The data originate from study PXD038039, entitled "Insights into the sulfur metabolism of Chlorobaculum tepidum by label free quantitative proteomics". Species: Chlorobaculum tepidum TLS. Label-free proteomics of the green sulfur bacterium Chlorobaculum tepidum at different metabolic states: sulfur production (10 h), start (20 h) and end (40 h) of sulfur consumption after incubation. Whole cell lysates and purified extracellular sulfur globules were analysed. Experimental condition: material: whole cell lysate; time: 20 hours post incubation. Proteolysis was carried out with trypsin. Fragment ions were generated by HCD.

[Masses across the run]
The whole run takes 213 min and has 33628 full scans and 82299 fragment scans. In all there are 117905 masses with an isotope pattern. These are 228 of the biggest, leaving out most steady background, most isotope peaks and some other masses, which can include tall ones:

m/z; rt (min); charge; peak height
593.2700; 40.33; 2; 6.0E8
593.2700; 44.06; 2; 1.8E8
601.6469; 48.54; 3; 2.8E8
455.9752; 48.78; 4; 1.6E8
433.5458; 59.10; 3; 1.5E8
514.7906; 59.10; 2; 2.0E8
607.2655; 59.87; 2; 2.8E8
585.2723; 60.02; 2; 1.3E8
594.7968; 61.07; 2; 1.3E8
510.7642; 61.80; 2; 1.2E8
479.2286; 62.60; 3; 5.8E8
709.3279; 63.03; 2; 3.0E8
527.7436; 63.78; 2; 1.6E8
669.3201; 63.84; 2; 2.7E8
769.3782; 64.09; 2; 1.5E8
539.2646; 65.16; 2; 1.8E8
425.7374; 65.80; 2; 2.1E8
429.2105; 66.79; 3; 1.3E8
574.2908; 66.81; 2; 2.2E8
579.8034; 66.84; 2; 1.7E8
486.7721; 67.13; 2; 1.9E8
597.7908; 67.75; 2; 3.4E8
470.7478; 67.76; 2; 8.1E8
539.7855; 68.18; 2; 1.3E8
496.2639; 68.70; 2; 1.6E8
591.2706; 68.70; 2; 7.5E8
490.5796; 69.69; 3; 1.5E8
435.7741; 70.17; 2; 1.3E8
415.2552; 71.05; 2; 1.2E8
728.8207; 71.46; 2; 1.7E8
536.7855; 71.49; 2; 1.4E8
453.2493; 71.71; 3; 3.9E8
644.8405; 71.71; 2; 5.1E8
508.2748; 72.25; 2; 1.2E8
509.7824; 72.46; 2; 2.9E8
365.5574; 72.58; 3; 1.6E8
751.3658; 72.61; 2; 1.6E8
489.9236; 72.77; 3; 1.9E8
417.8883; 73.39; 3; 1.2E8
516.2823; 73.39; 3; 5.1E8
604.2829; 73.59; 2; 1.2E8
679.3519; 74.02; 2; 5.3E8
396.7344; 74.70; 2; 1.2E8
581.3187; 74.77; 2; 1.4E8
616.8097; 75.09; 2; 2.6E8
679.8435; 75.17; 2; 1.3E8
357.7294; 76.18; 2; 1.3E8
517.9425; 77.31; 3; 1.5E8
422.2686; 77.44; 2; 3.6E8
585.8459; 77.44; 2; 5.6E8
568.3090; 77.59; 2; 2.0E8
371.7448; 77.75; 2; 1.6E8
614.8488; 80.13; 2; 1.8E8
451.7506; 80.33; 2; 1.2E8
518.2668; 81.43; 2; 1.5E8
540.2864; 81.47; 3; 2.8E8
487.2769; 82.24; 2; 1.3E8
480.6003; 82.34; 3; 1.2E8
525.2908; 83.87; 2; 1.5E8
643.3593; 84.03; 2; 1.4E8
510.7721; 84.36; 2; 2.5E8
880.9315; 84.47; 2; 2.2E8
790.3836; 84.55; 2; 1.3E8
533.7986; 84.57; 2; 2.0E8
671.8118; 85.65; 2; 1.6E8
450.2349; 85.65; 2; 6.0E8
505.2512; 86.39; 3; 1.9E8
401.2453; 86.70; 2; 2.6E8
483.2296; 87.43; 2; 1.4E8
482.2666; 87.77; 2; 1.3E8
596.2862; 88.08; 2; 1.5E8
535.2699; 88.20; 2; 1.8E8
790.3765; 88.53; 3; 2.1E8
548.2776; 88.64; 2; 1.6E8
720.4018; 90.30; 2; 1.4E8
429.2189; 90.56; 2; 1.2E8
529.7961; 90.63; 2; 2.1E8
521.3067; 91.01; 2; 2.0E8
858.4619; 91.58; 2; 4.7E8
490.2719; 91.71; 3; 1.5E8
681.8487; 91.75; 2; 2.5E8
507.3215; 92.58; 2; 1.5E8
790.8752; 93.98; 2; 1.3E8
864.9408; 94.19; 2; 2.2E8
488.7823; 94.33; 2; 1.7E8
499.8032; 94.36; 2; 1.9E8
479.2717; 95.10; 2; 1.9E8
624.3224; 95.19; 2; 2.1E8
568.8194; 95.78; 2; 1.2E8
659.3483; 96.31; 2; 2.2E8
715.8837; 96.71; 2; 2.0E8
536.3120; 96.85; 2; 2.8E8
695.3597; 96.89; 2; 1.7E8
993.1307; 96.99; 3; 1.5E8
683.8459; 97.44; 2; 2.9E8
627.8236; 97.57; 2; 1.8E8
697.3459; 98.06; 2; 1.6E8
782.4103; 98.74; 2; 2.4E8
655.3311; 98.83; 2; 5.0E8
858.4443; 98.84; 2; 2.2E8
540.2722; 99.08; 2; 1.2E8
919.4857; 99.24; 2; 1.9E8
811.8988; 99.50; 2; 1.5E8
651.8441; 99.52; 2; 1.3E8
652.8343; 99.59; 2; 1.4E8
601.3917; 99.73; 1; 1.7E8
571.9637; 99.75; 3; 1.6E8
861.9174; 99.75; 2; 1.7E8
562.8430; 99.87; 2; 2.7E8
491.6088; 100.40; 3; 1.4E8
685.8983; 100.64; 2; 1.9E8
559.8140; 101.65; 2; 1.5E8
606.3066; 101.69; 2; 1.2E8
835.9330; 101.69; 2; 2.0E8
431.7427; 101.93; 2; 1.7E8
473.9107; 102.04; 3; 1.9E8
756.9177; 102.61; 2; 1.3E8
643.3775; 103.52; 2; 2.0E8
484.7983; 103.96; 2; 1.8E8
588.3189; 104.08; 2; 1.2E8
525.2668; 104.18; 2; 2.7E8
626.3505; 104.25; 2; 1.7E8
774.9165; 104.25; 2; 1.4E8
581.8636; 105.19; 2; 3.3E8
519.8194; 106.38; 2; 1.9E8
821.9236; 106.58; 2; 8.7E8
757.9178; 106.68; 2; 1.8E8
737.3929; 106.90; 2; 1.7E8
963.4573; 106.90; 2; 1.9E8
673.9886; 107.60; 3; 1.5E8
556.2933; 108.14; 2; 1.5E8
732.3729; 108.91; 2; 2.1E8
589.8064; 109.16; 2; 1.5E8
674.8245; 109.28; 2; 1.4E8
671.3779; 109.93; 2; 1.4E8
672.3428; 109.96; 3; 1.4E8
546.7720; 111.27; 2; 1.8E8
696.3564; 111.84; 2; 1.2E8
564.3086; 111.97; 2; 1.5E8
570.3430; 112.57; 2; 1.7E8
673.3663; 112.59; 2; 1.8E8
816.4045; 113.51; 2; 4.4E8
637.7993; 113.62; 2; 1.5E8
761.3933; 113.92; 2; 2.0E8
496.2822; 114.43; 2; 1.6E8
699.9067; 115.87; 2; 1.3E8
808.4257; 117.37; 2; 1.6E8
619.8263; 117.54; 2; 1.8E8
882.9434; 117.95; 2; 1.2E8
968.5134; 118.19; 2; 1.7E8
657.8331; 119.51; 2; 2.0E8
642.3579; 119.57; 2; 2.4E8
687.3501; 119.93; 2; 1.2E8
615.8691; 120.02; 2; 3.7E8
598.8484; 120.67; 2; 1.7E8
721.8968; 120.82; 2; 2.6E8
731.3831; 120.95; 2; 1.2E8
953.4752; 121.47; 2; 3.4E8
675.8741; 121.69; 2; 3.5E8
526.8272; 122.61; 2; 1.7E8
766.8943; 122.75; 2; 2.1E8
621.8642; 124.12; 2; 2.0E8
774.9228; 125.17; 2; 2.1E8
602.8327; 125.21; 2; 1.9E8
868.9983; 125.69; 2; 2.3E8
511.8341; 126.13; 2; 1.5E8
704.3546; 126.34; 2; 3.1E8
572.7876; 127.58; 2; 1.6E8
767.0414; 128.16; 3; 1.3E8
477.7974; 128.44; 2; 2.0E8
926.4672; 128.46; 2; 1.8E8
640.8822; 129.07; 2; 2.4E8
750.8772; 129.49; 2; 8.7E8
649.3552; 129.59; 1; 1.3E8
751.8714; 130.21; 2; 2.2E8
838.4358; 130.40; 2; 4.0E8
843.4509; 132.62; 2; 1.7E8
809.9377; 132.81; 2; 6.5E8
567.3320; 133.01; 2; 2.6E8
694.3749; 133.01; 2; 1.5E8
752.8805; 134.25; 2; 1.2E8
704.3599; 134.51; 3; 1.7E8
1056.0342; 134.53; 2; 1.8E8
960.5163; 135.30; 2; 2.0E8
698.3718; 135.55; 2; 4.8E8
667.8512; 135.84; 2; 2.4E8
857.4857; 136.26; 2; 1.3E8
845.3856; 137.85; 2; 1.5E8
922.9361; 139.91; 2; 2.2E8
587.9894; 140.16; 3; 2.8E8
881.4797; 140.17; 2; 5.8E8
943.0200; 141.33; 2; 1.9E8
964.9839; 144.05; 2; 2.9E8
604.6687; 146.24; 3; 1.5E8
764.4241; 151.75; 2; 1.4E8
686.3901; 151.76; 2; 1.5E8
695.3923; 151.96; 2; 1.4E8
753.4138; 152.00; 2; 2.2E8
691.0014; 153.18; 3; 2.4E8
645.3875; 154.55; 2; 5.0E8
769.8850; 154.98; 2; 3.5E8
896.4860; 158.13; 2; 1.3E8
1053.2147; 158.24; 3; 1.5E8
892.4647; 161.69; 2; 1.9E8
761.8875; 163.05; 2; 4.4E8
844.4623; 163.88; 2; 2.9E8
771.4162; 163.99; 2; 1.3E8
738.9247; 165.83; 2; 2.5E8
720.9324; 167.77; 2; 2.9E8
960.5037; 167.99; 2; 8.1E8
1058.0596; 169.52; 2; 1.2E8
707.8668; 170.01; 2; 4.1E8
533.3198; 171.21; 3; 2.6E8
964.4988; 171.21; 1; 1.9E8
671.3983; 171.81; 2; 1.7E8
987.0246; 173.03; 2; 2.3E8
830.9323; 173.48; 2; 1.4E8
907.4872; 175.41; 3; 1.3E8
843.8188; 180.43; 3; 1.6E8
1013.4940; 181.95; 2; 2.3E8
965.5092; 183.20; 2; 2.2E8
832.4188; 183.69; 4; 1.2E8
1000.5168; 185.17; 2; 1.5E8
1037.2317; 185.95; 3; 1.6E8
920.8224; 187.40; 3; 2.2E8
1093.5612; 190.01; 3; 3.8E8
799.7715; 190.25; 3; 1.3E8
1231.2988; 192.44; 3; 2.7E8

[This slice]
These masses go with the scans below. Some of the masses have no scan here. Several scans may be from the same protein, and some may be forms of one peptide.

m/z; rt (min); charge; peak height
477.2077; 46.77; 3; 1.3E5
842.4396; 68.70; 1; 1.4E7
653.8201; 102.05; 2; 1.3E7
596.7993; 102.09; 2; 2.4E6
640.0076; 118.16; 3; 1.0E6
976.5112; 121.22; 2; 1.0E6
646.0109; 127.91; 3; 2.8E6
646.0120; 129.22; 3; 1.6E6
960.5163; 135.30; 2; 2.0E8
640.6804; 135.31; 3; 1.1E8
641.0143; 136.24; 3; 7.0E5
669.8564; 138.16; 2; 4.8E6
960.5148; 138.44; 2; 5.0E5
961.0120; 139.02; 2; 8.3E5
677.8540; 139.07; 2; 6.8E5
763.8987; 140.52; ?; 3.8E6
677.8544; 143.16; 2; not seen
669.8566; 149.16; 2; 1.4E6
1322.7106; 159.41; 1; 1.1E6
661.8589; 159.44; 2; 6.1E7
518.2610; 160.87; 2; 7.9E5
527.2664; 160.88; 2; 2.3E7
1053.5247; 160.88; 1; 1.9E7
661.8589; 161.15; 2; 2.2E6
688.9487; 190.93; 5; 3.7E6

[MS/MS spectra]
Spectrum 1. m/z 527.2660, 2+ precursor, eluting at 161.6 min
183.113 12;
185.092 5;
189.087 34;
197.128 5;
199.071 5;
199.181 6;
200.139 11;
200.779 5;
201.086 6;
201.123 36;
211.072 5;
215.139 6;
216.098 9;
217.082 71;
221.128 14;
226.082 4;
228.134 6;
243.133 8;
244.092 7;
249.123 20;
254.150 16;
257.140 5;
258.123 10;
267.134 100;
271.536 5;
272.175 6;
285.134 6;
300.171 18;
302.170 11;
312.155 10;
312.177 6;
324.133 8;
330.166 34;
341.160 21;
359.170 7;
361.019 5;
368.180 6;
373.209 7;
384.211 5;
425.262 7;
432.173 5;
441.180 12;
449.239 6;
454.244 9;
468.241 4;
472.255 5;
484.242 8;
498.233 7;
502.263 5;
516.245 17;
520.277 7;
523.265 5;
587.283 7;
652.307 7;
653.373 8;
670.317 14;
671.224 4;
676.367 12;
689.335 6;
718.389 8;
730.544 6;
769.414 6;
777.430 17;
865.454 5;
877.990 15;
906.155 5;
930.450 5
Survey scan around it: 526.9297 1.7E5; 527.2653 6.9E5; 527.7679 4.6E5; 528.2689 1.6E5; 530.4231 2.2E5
Best hit: SELWATVTF
Match probability: 0.99
Ion assignments: 183.113: TV-18 internal | 189.087: a2 | 199.071: b2-18 | 201.123: TV internal | 215.139: EL-28 internal | 217.082: b2 | 243.133: EL internal | 249.123: y2-18 | 258.123: WA internal | 267.134: y2 | 272.175: LW-28 internal | 300.171: LW internal | 302.170: a3 | 312.155: b3-18 | 330.166: b3 | 341.160: WAT-18 internal | 359.170: WAT internal | 373.209: ATVT internal | 449.239: y4-18 | 472.255: LWAT internal | 498.233: b4-18 | 516.245: b4 | 520.277: y5-18 | 587.283: b5 | 670.317: b6-18

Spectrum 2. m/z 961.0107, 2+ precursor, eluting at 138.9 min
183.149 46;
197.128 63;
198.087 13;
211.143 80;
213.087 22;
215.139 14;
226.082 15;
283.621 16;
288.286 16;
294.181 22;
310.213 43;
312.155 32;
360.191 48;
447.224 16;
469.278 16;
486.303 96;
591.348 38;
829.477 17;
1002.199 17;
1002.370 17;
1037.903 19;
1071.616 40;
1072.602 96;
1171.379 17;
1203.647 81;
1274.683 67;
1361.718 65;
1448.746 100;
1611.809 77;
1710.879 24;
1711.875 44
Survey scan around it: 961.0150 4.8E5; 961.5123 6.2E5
Best hit: IPVYSSAMGSVTLQ(+0.98)PTLR
Match probability: 0.95
Ion assignments: 183.149: a2 | 197.128: PV internal | 211.143: b2 | 215.139: TL internal | 310.213: b3 | 360.191: PVY internal | 447.224: PVYS internal | 469.278: y4-17 | 486.303: y4 | 829.477: y7 | 1072.602: y10 | 1203.647: y11 | 1274.683: y12 | 1361.718: y13 | 1448.746: y14 | 1611.809: y15 | 1710.879: y16 | 1711.875: y16 isotope

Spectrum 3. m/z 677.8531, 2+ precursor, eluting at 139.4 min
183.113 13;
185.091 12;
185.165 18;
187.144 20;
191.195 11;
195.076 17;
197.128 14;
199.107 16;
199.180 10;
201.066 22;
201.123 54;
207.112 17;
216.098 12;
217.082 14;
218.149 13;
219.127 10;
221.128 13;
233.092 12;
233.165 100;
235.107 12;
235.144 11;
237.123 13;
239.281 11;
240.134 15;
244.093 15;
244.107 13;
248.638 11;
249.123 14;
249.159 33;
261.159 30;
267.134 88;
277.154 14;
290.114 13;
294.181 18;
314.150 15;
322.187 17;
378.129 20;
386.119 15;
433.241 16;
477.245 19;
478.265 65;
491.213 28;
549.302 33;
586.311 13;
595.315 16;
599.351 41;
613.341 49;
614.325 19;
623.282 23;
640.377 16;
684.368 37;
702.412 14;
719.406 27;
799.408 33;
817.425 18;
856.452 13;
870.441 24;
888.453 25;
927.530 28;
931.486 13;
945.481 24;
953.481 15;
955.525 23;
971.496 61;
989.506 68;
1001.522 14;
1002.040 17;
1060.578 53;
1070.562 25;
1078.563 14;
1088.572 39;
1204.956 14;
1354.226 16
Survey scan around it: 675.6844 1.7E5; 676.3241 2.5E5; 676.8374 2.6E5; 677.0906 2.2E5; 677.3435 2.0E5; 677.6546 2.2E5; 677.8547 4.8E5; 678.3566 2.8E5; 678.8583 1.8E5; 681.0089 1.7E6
Against scan 1, the neutral mass is about 301.17 Da heavier. Shared peaks include scan 1's y2. Shifted by that mass: scan 1's b4 to 817.425 (b6 here), b5 to 888.453 (b7 here).
Best hit: LRSELW(+31.99)ATVTF
Match probability: 0.90
Ion assignments: 249.123: y2-18 | 267.134: y2 | 586.311: b10-18^2 | 595.315: b10^2 | 599.351: b5 | 799.408: b6-18 | 817.425: b6 | 870.441: b7-18 | 888.453: b7 | 971.496: b8-18 | 989.506: b8 | 1060.578: a9 | 1070.562: b9-18 | 1088.572: b9

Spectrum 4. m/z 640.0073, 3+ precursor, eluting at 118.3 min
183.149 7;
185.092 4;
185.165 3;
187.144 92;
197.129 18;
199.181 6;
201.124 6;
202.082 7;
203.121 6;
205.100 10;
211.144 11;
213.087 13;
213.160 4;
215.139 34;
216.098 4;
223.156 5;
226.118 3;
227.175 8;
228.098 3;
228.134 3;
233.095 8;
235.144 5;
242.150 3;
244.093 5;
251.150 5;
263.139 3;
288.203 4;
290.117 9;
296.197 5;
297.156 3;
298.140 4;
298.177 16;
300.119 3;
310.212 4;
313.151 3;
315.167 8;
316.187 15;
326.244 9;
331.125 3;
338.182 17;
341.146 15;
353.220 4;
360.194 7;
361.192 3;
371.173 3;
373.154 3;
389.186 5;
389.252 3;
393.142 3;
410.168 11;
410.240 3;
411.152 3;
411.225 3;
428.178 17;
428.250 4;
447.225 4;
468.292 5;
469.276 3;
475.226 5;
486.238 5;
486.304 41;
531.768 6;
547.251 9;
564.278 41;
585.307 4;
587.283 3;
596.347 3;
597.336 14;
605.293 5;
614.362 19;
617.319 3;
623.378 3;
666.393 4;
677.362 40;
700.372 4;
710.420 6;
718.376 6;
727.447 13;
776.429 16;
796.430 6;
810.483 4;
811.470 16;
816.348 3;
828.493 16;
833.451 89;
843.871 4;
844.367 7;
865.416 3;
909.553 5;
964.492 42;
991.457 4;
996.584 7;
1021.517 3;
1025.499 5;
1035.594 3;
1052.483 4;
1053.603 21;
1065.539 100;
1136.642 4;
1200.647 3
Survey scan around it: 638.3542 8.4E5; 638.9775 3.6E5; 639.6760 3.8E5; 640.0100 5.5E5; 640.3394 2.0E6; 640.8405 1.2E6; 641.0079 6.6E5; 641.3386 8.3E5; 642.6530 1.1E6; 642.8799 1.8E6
Compared with scan 2, the neutral mass is about 3.01 Da lighter. Shared peaks include scan 2's b2, b3 and y4. Moved by the same mass: that scan's y11 to 1200.647.
Best hit: IPVYSSAM(+15.99)GS(-18.01)VTLQPTLR
Match probability: 0.70
Ion assignments: 183.149: a2 | 211.144: b2 | 226.118: GS(-18.01)V internal | 235.144: y4-17^2 | 288.203: y2 | 310.212: b3 | 360.194: PVY internal | 373.154: M(+15.99)GS(-18.01)V internal | 389.252: y3 | 393.142: SSAM(+15.99) internal | 447.225: PVYS internal | 468.292: y4-18 | 469.276: y4-17 | 486.304: y4 | 596.347: y5-18 | 597.336: y5-17 | 605.293: PVYSSA internal | 614.362: y5 | 700.372: b7-18 | 710.420: y6-17 | 718.376: b7 | 727.447: y6 | 810.483: y7-18 | 811.470: y7-17 | 828.493: y7 | 865.416: b8 | 909.553: y8-18 | 991.457: b10 | 996.584: y9 | 1035.594: y10-18 | 1053.603: y10 | 1136.642: y11-64 | 1200.647: y11

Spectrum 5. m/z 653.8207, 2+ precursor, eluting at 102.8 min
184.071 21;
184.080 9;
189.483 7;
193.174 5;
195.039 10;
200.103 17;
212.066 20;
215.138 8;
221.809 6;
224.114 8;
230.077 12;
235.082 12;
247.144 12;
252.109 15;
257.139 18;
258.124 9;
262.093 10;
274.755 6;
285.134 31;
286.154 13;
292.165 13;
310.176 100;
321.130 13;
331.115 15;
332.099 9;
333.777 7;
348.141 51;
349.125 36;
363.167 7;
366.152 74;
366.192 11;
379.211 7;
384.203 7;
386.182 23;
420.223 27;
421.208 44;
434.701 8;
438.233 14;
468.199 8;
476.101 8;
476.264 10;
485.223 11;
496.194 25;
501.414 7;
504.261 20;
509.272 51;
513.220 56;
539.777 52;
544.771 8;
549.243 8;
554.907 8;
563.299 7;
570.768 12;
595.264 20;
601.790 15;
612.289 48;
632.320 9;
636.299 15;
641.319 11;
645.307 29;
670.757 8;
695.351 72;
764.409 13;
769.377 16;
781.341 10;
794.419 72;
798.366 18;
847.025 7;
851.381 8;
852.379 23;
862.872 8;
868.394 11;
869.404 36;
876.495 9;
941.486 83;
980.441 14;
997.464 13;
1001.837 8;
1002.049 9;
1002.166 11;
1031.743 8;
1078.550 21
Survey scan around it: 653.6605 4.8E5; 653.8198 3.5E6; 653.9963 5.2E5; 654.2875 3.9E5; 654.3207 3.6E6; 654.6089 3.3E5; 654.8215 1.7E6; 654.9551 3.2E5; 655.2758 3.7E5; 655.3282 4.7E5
Best hit: NNHFVWAQYK
Match probability: 0.99
Ion assignments: 200.103: AQ internal | 212.066: b2-17 | 224.114: NH-28 internal | 247.144: FV internal | 252.109: NH internal | 257.139: HF-28 internal | 258.124: WA internal | 285.134: HF internal | 286.154: VW internal | 292.165: y2-18 | 310.176: y2 | 348.141: b3-18 | 349.125: b3-17 | 363.167: AQY internal | 366.152: b3 | 384.203: HFV internal | 386.182: WAQ internal | 420.223: y3-18 | 421.208: y3-17 | 438.233: y3 | 485.223: a4 | 496.194: b4-17 | 504.261: FVWA internal | 509.272: y4 | 513.220: b4 | 539.777: y8^2 | 549.243: WAQY internal | 595.264: b5-17 | 612.289: b5 | 645.307: precursor-17^2 | 695.351: y5 | 781.341: b6-17 | 794.419: y6 | 798.366: b6 | 852.379: b7-17 | 869.404: b7 | 941.486: y7 | 980.441: b8-17 | 997.464: b8 | 1078.550: y8

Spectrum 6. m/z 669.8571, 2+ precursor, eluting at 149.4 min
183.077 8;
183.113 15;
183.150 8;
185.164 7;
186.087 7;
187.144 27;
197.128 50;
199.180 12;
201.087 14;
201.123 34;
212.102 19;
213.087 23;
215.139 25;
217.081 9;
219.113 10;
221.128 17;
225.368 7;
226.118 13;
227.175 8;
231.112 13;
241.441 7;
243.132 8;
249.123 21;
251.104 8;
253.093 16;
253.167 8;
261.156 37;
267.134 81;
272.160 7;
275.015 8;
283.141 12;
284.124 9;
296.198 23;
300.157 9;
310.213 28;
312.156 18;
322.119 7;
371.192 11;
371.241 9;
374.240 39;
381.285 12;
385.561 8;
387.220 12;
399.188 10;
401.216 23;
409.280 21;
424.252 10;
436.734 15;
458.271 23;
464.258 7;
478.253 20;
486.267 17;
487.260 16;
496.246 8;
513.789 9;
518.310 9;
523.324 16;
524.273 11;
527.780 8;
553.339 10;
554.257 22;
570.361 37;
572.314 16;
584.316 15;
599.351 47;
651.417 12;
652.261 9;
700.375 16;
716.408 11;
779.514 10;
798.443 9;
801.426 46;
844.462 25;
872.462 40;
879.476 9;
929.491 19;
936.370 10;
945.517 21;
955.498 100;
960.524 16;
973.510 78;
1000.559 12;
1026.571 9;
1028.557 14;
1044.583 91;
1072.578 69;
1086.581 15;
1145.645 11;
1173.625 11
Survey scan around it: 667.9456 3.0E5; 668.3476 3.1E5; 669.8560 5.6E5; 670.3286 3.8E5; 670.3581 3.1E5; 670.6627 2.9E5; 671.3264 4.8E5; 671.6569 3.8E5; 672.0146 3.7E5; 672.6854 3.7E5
Against scan 3, the neutral mass is about 15.99 Da lighter. Recurring here: that scan's b5 and y2. Moved by the same mass: scan 3's b6 to 801.426, b7 to 872.462, b8 to 973.510, b9 to 1072.578.
Best hit: LRSELW(+15.99)ATVTF
Match probability: 0.90
Ion assignments: 249.123: y2-18 | 253.167: b2-17 | 267.134: y2 | 272.160: ATV internal | 401.216: b6^2 | 436.734: b7^2 | 458.271: a4 | 478.253: b8-18^2 | 486.267: b4 | 487.260: b8^2 | 599.351: b5 | 801.426: b6 | 844.462: a7 | 872.462: b7 | 945.517: a8 | 955.498: b8-18 | 973.510: b8 | 1044.583: a9 | 1072.578: b9 | 1173.625: b10

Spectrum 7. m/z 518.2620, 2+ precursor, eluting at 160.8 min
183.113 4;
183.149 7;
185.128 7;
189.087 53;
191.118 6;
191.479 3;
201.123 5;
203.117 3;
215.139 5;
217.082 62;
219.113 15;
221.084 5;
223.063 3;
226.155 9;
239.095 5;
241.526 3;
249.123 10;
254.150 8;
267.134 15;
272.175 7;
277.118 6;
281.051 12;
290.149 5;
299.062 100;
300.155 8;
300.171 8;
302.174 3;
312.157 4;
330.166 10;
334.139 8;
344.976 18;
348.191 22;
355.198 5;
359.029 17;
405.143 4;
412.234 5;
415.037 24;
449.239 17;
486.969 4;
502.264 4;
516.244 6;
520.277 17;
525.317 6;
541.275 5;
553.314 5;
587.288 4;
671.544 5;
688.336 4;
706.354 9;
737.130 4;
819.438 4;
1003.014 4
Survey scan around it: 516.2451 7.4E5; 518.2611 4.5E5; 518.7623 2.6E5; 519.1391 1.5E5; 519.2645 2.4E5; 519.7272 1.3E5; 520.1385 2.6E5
Best hit: SELWAT(-18.01)VTF
Match probability: 0.40
Not ruled out: SELWATVT(-18.01)F [0.35]
Ion assignments (first sequence): 183.113: T(-18.01)V internal | 189.087: a2 | 201.123: VT internal | 217.082: b2 | 249.123: y2-18 | 254.150: AT(-18.01)V internal | 267.134: y2 | 272.175: LW-28 internal | 300.171: LW internal | 302.174: a3 | 312.157: b3-18 | 330.166: b3 | 348.191: y3-18 | 355.198: AT(-18.01)VT internal | 449.239: y4 | 502.264: y5-18 | 516.244: b4 | 520.277: y5 | 587.288: b5 | 706.354: y6 | 819.438: y7

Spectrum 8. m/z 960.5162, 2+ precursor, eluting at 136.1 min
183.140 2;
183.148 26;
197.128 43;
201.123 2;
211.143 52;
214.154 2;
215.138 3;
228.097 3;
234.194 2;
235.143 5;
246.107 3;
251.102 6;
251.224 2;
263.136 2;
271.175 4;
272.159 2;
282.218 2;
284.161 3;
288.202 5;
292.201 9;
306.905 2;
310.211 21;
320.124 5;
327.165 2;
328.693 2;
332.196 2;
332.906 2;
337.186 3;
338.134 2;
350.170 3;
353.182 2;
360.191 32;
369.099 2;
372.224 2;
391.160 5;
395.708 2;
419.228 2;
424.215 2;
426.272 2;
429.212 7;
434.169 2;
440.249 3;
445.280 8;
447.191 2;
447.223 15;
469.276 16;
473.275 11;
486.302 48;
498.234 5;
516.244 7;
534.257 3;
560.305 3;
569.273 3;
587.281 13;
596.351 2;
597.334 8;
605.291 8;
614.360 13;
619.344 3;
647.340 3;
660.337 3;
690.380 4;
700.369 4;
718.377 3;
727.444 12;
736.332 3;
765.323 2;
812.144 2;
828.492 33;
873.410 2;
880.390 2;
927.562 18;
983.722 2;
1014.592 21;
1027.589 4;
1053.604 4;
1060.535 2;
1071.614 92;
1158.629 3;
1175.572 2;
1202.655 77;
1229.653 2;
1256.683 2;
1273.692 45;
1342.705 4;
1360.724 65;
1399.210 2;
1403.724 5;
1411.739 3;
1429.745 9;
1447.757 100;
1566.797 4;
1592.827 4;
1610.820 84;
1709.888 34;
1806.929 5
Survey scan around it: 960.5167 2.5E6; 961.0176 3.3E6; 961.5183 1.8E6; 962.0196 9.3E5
Against scan 2, this peptide measures about 0.99 Da lighter. The peaks in common include that scan's b2, b3 and y4. Moved by the same mass: that scan's y7 to 828.492, y10 to 1071.614, y11 to 1202.655, y12 to 1273.692, y13 to 1360.724.
Best hit: IPVYSSAMGSVTLQPTLR
Match probability: 0.99
Ion assignments: 183.148: a2 | 197.128: PV internal | 201.123: VT internal | 211.143: b2 | 215.138: TL internal | 228.097: SSA-18 internal | 235.143: VY-28 internal | 246.107: SSA internal | 251.102: YS internal | 263.136: VY internal | 271.175: y2-17 | 282.218: a3 | 288.202: y2 | 292.201: b3-18 | 310.211: b3 | 320.124: YSS-18 internal | 327.165: QPT internal | 338.134: YSS internal | 350.170: VYS internal | 360.191: PVY internal | 372.224: y3-17 | 440.249: TLQP internal | 445.280: a4 | 447.223: PVYS internal | 469.276: y4-17 | 473.275: b4 | 486.302: y4 | 534.257: PVYSS internal | 560.305: b5 | 596.351: y5-18 | 597.334: y5-17 | 605.291: PVYSSA internal | 614.360: y5 | 619.344: a6 | 647.340: b6 | 690.380: a7 | 700.369: b7-18 | 718.377: b7 | 727.444: y6 | 828.492: y7 | 927.562: y8 | 1014.592: y9 | 1053.604: y10-18 | 1071.614: y10 | 1175.572: b12-18 | 1202.655: y11 | 1273.692: y12 | 1342.705: y13-18 | 1360.724: y13 | 1429.745: y14-18 | 1447.757: y14 | 1610.820: y15 | 1709.888: y16 | 1806.929: y17

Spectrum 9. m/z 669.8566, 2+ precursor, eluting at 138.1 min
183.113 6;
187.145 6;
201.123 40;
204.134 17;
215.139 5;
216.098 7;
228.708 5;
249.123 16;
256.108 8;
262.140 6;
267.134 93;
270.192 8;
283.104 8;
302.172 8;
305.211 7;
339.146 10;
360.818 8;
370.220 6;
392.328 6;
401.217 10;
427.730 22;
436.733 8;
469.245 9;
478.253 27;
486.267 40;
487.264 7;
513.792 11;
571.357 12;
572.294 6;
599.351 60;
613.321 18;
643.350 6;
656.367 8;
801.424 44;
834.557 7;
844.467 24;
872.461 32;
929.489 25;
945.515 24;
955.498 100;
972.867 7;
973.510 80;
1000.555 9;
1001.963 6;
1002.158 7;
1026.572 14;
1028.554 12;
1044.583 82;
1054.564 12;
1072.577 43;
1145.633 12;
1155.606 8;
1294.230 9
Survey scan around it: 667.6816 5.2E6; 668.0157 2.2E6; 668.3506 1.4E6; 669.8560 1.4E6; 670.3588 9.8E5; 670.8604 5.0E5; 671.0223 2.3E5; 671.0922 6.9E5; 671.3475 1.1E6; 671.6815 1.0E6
The same precursor as scan 6, but 11 min earlier. Recurring here: that scan's b6, b6^2, b7, b7^2, b8, b8^2, b9 and y2.
Best hit: LRSELW(+15.99)ATVTF
Match probability: 0.90
Ion assignments: 183.113: TV-18 internal | 201.123: TV internal | 249.123: y2-18 | 267.134: y2 | 270.192: b2 | 302.172: TVT internal | 401.217: b6^2 | 427.730: b7-18^2 | 436.733: b7^2 | 469.245: b4-17 | 478.253: b8-18^2 | 486.267: b4 | 487.264: b8^2 | 571.357: a5 | 599.351: b5 | 801.424: b6 | 844.467: a7 | 872.461: b7 | 945.515: a8 | 955.498: b8-18 | 973.510: b8 | 1044.583: a9 | 1054.564: b9-18 | 1072.577: b9 | 1155.606: b10-18

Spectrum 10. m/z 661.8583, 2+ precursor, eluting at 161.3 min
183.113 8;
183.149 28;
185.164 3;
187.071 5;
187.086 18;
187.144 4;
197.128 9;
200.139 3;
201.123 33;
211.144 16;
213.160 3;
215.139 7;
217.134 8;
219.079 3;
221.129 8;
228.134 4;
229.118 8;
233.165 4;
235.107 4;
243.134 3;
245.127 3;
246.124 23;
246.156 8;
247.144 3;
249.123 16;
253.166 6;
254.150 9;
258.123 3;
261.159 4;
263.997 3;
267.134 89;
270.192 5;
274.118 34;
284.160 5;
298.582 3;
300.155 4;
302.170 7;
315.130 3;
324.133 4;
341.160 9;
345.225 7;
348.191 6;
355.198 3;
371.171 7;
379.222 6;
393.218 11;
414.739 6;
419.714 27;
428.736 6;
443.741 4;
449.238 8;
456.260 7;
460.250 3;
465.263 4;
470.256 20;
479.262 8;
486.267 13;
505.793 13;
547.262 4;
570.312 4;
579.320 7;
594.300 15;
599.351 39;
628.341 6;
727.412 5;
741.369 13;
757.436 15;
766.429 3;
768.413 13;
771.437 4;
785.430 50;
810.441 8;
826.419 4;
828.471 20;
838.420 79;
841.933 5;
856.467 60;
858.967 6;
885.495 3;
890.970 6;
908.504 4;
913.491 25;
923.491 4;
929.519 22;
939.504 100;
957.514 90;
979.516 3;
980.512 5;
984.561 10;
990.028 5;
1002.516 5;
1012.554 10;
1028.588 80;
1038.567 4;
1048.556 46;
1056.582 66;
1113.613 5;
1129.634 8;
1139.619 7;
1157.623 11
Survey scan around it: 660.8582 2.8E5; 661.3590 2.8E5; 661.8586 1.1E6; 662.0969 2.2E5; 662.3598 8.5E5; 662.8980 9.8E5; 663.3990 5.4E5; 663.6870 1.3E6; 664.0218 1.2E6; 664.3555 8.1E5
Relative to scan 9, this peptide measures about 16.00 Da lighter. Recurring here: scan 9's b2, b4, b5 and y2. Shifted by that mass, divided by the ion's charge: that scan's b6 to 785.430, b6^2 to 393.218, b7 to 856.467, b7^2 to 428.736, b8 to 957.514.
Best hit: LRSELWATVTF
Match probability: 0.99
Ion assignments: 183.113: TV-18 internal | 201.123: TV internal | 215.139: EL-28 internal | 243.134: EL internal | 249.123: y2-18 | 253.166: b2-17 | 258.123: WA internal | 267.134: y2 | 270.192: b2 | 284.160: TVT-18 internal | 302.170: TVT internal | 348.191: y3-18 | 393.218: b6^2 | 428.736: b7^2 | 449.238: y4-18 | 470.256: b8-18^2 | 479.262: b8^2 | 486.267: b4 | 570.312: b10-18^2 | 579.320: b10^2 | 599.351: b5 | 757.436: a6 | 785.430: b6 | 828.471: a7 | 856.467: b7 | 929.519: a8 | 939.504: b8-18 | 957.514: b8 | 1028.588: a9 | 1038.567: b9-18 | 1056.582: b9 | 1129.634: a10 | 1139.619: b10-18 | 1157.623: b10

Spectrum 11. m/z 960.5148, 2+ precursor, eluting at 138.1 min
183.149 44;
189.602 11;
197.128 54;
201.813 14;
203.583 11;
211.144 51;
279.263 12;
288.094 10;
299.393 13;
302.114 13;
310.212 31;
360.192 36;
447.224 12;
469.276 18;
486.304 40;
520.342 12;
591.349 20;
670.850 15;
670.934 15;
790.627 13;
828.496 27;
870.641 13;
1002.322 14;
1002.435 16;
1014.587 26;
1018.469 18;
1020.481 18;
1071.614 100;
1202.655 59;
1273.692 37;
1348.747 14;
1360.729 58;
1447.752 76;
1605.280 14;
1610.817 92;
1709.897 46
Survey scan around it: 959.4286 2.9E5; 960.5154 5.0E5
Same precursor as scan 8, but 2 min later. The peaks in common include scan 8's y9, y10, y11, y12, y13, y14, y15 and y16.
Best hit: IPVYSSAMGSVTLQPTLR
Match probability: 0.99
Ion assignments: 183.149: a2 | 197.128: PV internal | 211.144: b2 | 310.212: b3 | 360.192: PVY internal | 447.224: PVYS internal | 469.276: y4-17 | 486.304: y4 | 828.496: y7 | 1014.587: y9 | 1071.614: y10 | 1202.655: y11 | 1273.692: y12 | 1360.729: y13 | 1447.752: y14 | 1610.817: y15 | 1709.897: y16

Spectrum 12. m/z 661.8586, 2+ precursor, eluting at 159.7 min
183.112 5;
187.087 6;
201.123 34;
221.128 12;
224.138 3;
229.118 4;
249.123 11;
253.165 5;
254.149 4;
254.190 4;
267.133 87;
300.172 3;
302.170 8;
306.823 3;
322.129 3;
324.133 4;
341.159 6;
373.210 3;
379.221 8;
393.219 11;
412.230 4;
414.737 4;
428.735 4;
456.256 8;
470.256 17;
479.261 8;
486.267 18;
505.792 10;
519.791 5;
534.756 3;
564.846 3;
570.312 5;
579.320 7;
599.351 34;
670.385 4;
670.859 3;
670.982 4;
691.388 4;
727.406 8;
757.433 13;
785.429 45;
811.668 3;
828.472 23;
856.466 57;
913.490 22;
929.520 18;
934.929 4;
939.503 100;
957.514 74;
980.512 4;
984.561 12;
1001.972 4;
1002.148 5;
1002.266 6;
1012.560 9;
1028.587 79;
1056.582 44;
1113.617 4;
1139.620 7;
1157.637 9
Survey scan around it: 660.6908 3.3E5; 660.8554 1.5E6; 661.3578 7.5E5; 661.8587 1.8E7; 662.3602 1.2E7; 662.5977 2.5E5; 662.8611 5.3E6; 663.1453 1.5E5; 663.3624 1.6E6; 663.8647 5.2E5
The same precursor as scan 10, but 2 min earlier. The peaks in common include scan 10's b7, b7^2, b8, b8^2, b9, b10, b10^2 and y2.
Best hit: LRSELWATVTF
Match probability: 0.99
Ion assignments: 183.112: TV-18 internal | 201.123: TV internal | 249.123: y2-18 | 253.165: b2-17 | 267.133: y2 | 300.172: LW internal | 302.170: TVT internal | 373.210: ATVT internal | 393.219: b6^2 | 428.735: b7^2 | 470.256: b8-18^2 | 479.261: b8^2 | 486.267: b4 | 519.791: b9-18^2 | 570.312: b10-18^2 | 579.320: b10^2 | 599.351: b5 | 757.433: a6 | 785.429: b6 | 828.472: a7 | 856.466: b7 | 929.520: a8 | 939.503: b8-18 | 957.514: b8 | 1028.587: a9 | 1056.582: b9 | 1139.620: b10-18 | 1157.637: b10

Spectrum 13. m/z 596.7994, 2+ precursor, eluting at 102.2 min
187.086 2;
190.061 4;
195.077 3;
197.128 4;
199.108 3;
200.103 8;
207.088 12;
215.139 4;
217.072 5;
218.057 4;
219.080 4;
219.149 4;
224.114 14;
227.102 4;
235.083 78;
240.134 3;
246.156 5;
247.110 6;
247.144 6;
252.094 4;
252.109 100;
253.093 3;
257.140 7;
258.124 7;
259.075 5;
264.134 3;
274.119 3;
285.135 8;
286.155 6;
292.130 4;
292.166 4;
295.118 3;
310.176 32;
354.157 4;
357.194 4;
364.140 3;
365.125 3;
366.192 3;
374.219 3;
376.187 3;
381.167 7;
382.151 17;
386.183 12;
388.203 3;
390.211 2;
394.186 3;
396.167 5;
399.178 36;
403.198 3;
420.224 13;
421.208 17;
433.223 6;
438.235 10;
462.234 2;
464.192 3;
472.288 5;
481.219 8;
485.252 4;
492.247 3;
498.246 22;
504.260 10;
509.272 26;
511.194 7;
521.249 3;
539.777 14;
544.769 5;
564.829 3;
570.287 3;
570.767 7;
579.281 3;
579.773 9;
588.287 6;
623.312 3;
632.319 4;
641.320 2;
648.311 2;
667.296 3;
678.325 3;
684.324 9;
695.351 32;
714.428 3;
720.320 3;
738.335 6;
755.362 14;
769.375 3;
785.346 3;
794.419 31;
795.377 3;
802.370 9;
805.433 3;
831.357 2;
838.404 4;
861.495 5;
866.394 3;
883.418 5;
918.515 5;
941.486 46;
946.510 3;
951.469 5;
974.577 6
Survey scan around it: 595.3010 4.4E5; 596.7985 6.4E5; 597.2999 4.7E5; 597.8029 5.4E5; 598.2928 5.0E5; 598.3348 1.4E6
Relative to scan 5, this peptide measures about 114.04 Da lighter. The peaks in common include that scan's y2, y3, y4, y5, y6, y7 and y8^2. Shifted by that mass: scan 5's b3 to 252.109 (b2 here), b4 to 399.178 (b3 here), b5 to 498.246 (b4 here), b6 to 684.324 (b5 here), b7 to 755.362 (b6 here).
Best hit: NHFVWAQYK
Match probability: 0.99
Ion assignments: 200.103: AQ internal | 219.149: FV-28 internal | 224.114: a2 | 235.083: b2-17 | 247.144: FV internal | 252.109: b2 | 257.140: HF-28 internal | 258.124: WA internal | 264.134: QY-28 internal | 285.135: HF internal | 286.155: VW internal | 292.130: QY internal | 292.166: y2-18 | 310.176: y2 | 357.194: VWA internal | 381.167: b3-18 | 382.151: b3-17 | 386.183: WAQ internal | 399.178: b3 | 420.224: y3-18 | 421.208: y3-17 | 433.223: FVW internal | 438.235: y3 | 481.219: b4-17 | 485.252: VWAQ internal | 492.247: y4-17 | 498.246: b4 | 504.260: FVWA internal | 509.272: y4 | 539.777: y8^2 | 588.287: precursor-17^2 | 667.296: b5-17 | 678.325: y5-17 | 684.324: b5 | 695.351: y5 | 738.335: b6-17 | 755.362: b6 | 794.419: y6 | 866.394: b7-17 | 883.418: b7 | 941.486: y7

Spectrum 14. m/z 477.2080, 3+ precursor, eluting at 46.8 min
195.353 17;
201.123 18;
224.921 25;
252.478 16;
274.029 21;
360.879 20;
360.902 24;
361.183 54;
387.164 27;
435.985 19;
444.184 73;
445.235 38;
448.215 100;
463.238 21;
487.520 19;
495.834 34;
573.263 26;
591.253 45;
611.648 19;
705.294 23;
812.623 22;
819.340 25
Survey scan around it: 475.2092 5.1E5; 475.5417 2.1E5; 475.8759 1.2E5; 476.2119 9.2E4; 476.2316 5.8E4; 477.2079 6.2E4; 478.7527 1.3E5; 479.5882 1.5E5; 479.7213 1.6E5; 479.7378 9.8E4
Best hit: RDDGFNNYSGER
Match probability: 0.99
Ion assignments: 361.183: y3 | 387.164: b3 | 444.184: b4 | 448.215: y4 | 591.253: b5 | 705.294: b6 | 819.340: b7

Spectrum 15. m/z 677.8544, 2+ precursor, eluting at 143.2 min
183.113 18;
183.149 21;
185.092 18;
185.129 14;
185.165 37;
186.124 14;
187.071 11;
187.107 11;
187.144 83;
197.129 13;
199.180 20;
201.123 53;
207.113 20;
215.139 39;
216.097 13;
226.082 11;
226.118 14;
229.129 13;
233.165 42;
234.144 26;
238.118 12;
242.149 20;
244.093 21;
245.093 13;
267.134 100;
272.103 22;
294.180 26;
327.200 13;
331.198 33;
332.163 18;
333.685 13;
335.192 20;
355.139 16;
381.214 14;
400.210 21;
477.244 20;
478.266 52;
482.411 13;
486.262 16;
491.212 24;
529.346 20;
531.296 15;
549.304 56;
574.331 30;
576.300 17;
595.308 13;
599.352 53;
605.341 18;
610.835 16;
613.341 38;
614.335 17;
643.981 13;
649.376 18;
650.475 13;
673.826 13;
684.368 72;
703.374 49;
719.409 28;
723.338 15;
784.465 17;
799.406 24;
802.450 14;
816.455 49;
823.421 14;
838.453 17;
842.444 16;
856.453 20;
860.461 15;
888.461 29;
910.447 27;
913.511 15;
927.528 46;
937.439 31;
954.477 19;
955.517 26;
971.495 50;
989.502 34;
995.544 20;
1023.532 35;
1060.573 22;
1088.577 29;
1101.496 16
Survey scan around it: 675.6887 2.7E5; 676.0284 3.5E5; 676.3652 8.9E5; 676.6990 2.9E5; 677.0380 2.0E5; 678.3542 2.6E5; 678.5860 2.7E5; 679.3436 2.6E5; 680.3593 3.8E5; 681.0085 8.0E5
Same precursor as scan 3, but 4 min later. Recurring here: scan 3's b5, b7, b8, b9, b10^2 and y2.
Best hit: LRSELW(+31.99)ATVTF
Match probability: 0.85
Ion assignments: 267.134: y2 | 400.210: b6-18^2 | 486.262: b4 | 595.308: b10^2 | 599.352: b5 | 799.406: b6-18 | 860.461: a7 | 888.461: b7 | 971.495: b8-18 | 989.502: b8 | 1060.573: a9 | 1088.577: b9

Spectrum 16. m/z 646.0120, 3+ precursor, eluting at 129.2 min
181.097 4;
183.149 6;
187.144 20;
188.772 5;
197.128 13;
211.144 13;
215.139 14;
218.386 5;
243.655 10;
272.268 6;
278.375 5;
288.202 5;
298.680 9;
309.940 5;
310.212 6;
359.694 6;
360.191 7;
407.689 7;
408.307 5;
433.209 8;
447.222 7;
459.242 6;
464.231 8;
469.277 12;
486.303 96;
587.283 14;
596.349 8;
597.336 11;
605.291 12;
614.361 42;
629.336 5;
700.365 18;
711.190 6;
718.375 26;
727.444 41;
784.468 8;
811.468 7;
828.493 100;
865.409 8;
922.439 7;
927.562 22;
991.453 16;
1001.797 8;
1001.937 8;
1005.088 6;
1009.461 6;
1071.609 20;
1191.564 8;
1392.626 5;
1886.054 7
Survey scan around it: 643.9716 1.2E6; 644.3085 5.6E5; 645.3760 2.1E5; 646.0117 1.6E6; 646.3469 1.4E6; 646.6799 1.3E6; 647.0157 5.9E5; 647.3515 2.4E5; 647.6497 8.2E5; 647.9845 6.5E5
Relative to scan 8, this peptide measures about 16.00 Da heavier. The peaks in common include scan 8's b7, y2, y4, y5, y6, y7, y8 and y10.
Best hit: IPVYSSAM(+15.99)GSVTLQPTLR
Match probability: 0.99
Ion assignments: 183.149: a2 | 187.144: TL-28 internal | 197.128: PV internal | 211.144: b2 | 215.139: TL internal | 243.655: y4^2 | 288.202: y2 | 298.680: y5-18^2 | 310.212: b3 | 360.191: PVY internal | 447.222: PVYS internal | 469.277: y4-17 | 486.303: y4 | 596.349: y5-18 | 597.336: y5-17 | 605.291: PVYSSA internal | 614.361: y5 | 700.365: b7-18 | 718.375: b7 | 727.444: y6 | 811.468: y7-17 | 828.493: y7 | 865.409: b8 | 922.439: b9 | 927.562: y8 | 991.453: b10-18 | 1009.461: b10 | 1071.609: y10 | 1191.564: b12-18

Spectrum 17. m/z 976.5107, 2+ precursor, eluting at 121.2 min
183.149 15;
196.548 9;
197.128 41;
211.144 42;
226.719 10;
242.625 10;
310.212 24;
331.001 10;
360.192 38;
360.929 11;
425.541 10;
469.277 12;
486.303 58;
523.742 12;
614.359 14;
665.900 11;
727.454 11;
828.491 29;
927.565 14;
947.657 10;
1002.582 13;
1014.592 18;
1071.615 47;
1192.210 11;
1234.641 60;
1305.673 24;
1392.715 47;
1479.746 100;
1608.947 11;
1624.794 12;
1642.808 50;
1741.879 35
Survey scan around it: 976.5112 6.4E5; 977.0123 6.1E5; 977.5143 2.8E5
Against scan 8, this peptide measures about 31.99 Da heavier. Shared peaks include scan 8's b2, b3, y4, y5, y7, y8, y9 and y10. Moved by the same mass: that scan's y11 to 1234.641, y12 to 1305.673, y13 to 1392.715, y14 to 1479.746, y15 to 1642.808.
Best hit: IPVYSSAM(+31.99)GSVTLQPTLR
Match probability: 0.90
Ion assignments: 183.149: a2 | 197.128: PV internal | 211.144: b2 | 310.212: b3 | 360.192: PVY internal | 469.277: y4-17 | 486.303: y4 | 614.359: y5 | 828.491: y7 | 927.565: y8 | 1014.592: y9 | 1071.615: y10 | 1234.641: y11 | 1305.673: y12 | 1392.715: y13 | 1479.746: y14 | 1624.794: y15-18 | 1642.808: y15 | 1741.879: y16

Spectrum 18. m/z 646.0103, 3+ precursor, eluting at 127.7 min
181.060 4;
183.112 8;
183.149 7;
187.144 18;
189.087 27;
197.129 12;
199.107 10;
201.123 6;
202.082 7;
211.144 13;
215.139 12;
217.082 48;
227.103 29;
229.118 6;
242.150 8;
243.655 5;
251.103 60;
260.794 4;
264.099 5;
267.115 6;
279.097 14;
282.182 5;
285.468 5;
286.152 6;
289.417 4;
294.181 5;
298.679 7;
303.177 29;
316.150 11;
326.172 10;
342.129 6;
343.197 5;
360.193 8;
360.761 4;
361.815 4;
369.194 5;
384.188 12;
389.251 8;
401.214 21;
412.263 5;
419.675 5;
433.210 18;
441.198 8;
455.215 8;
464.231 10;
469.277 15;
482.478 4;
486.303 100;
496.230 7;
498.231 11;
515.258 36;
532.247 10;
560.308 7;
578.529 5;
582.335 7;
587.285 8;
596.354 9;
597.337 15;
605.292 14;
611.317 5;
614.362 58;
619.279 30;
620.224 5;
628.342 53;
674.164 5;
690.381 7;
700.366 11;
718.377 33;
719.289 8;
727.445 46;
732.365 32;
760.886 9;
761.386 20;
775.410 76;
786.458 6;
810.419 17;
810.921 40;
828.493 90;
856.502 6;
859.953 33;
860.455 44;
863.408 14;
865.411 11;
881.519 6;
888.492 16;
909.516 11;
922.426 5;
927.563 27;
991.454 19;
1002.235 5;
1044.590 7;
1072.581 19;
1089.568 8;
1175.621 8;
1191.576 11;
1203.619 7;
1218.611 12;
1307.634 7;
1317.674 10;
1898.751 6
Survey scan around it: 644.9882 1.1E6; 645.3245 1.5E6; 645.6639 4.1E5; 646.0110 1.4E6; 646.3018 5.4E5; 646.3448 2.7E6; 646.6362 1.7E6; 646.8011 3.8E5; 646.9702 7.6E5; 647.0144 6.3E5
Same precursor as scan 16, but 2 min earlier. The peaks in common include that scan's b8, b9, y4, y4^2, y5, y6, y7 and y8.
Best hit: IPVYSSAM(+15.99)GSVTLQPTLR
Match probability: 0.99
Ion assignments: 183.149: a2 | 211.144: b2 | 243.655: y4^2 | 298.679: y5-18^2 | 343.197: TLQ internal | 360.193: PVY internal | 389.251: y3 | 469.277: y4-17 | 486.303: y4 | 560.308: b5 | 596.354: y5-18 | 597.337: y5-17 | 605.292: PVYSSA internal | 614.362: y5 | 690.381: a7 | 700.366: b7-18 | 718.377: b7 | 727.445: y6 | 828.493: y7 | 865.411: b8 | 922.426: b9 | 927.563: y8 | 991.454: b10-18 | 1191.576: b12-18
Further peaks fit a co-eluting peptide: SEVVGRPLAYMLSNDGAR, charge 3, m/z 645.66; its peaks: 217.082: b2 | 303.177: y3 | 316.150: b3 | 532.247: y5 | 619.279: y6 | 628.342: b6 | 732.365: y7 | 863.408: y8 | 909.516: b9 | 1072.581: b10 | 1203.619: b11 | 1307.634: y12

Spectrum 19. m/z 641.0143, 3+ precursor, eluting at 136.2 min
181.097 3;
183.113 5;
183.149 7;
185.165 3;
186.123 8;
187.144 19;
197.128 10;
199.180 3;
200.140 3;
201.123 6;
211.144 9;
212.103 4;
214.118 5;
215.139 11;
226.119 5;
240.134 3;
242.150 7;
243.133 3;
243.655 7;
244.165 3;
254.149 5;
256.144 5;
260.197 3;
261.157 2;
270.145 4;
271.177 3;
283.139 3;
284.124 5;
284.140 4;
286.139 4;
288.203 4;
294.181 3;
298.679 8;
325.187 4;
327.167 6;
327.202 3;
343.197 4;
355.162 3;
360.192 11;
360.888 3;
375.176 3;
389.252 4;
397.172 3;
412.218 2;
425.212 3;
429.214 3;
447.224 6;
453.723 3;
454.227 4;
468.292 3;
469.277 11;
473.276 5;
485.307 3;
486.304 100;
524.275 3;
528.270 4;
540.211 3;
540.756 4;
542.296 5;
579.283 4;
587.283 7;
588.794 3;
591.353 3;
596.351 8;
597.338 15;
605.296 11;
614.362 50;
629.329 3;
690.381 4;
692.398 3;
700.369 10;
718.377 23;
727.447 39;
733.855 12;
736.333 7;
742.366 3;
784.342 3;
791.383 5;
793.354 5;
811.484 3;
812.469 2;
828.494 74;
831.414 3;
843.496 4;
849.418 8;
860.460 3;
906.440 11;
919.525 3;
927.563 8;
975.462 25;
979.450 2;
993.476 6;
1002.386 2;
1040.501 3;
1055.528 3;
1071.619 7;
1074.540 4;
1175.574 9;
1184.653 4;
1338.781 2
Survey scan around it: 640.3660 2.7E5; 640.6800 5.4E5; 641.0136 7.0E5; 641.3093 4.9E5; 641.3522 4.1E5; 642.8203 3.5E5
Best hit: IPVYSSAMGSVTLQPTLR as its M+1 isotope
Match probability: 0.99
Ion assignments: 183.113: VT-18 internal | 183.149: a2 | 186.123: y3-18^2 | 187.144: TL-28 internal | 197.128: PV internal | 201.123: VT internal | 211.144: b2 | 215.139: TL internal | 226.119: QP internal | 242.150: LQ internal | 243.655: y4^2 | 271.177: y2-17 | 288.203: y2 | 298.679: y5-18^2 | 325.187: TLQ-18 internal | 327.167: QPT internal | 343.197: TLQ internal | 360.192: PVY internal | 389.252: y3 | 447.224: PVYS internal | 468.292: y4-18 | 469.277: y4-17 | 473.276: b4 | 486.304: y4 | 542.296: b5-18 | 596.351: y5-18 | 597.338: y5-17 | 605.296: PVYSSA internal | 614.362: y5 | 629.329: b6-18 | 690.381: a7 | 700.369: b7-18 | 718.377: b7 | 727.447: y6 | 828.494: y7 | 831.414: b8-18 | 849.418: b8 | 906.440: b9 | 927.563: y8 | 975.462: b10-18 | 993.476: b10 | 1071.619: y10 | 1175.574: b12-18 | 1184.653: y11-18

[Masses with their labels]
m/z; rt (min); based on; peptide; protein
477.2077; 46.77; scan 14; RDDGFNNYSGER; Uncharacterized protein (Q8KBI3)
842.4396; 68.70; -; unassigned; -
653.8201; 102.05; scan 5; NNHFVWAQYK; Uncharacterized protein (Q8KBI3)
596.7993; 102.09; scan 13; NHFVWAQYK; Uncharacterized protein (Q8KBI3)
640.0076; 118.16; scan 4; IPVYSSAM(+15.99)GS(-18.01)VTLQPTLR (uncertain); Uncharacterized protein (Q8KBI3), if the peptide is right
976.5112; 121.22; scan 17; IPVYSSAM(+31.99)GSVTLQPTLR; Uncharacterized protein (Q8KBI3)
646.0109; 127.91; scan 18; IPVYSSAM(+15.99)GSVTLQPTLR; Uncharacterized protein (Q8KBI3)
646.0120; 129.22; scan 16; IPVYSSAM(+15.99)GSVTLQPTLR; Uncharacterized protein (Q8KBI3)
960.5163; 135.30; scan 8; IPVYSSAMGSVTLQPTLR; Uncharacterized protein (Q8KBI3)
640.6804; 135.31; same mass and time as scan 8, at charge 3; IPVYSSAMGSVTLQPTLR; Uncharacterized protein (Q8KBI3)
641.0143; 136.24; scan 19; IPVYSSAMGSVTLQPTLR as its M+1 isotope; Uncharacterized protein (Q8KBI3)
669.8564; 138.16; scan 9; LRSELW(+15.99)ATVTF; Uncharacterized protein (Q8KBI3)
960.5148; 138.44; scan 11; IPVYSSAMGSVTLQPTLR; Uncharacterized protein (Q8KBI3)
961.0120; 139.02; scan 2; IPVYSSAMGSVTLQ(+0.98)PTLR; Uncharacterized protein (Q8KBI3)
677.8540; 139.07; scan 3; LRSELW(+31.99)ATVTF; Uncharacterized protein (Q8KBI3)
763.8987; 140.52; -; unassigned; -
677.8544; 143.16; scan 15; LRSELW(+31.99)ATVTF; Uncharacterized protein (Q8KBI3)
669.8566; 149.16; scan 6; LRSELW(+15.99)ATVTF; Uncharacterized protein (Q8KBI3)
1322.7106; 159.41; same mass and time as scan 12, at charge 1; LRSELWATVTF; Uncharacterized protein (Q8KBI3)
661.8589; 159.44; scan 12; LRSELWATVTF; Uncharacterized protein (Q8KBI3)
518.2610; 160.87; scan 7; SELWAT(-18.01)VTF (only a guess); Uncharacterized protein (Q8KBI3), if the peptide is right
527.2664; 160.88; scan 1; SELWATVTF; Uncharacterized protein (Q8KBI3)
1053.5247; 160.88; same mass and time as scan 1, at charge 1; SELWATVTF; Uncharacterized protein (Q8KBI3)
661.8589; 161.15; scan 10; LRSELWATVTF; Uncharacterized protein (Q8KBI3)
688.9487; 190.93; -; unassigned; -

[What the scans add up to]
- Scans 1, 2, 3, 5, 6, 8, 9, 10, 11, 12, 13, 14, 15, 16, 17, 18 and 19: 6 peptides of Uncharacterized protein (CT1804, Q8KBI3). These scans cover residues 331-358 and 364-386 of its 386 residues. Scans 4 and 7 may belong here too.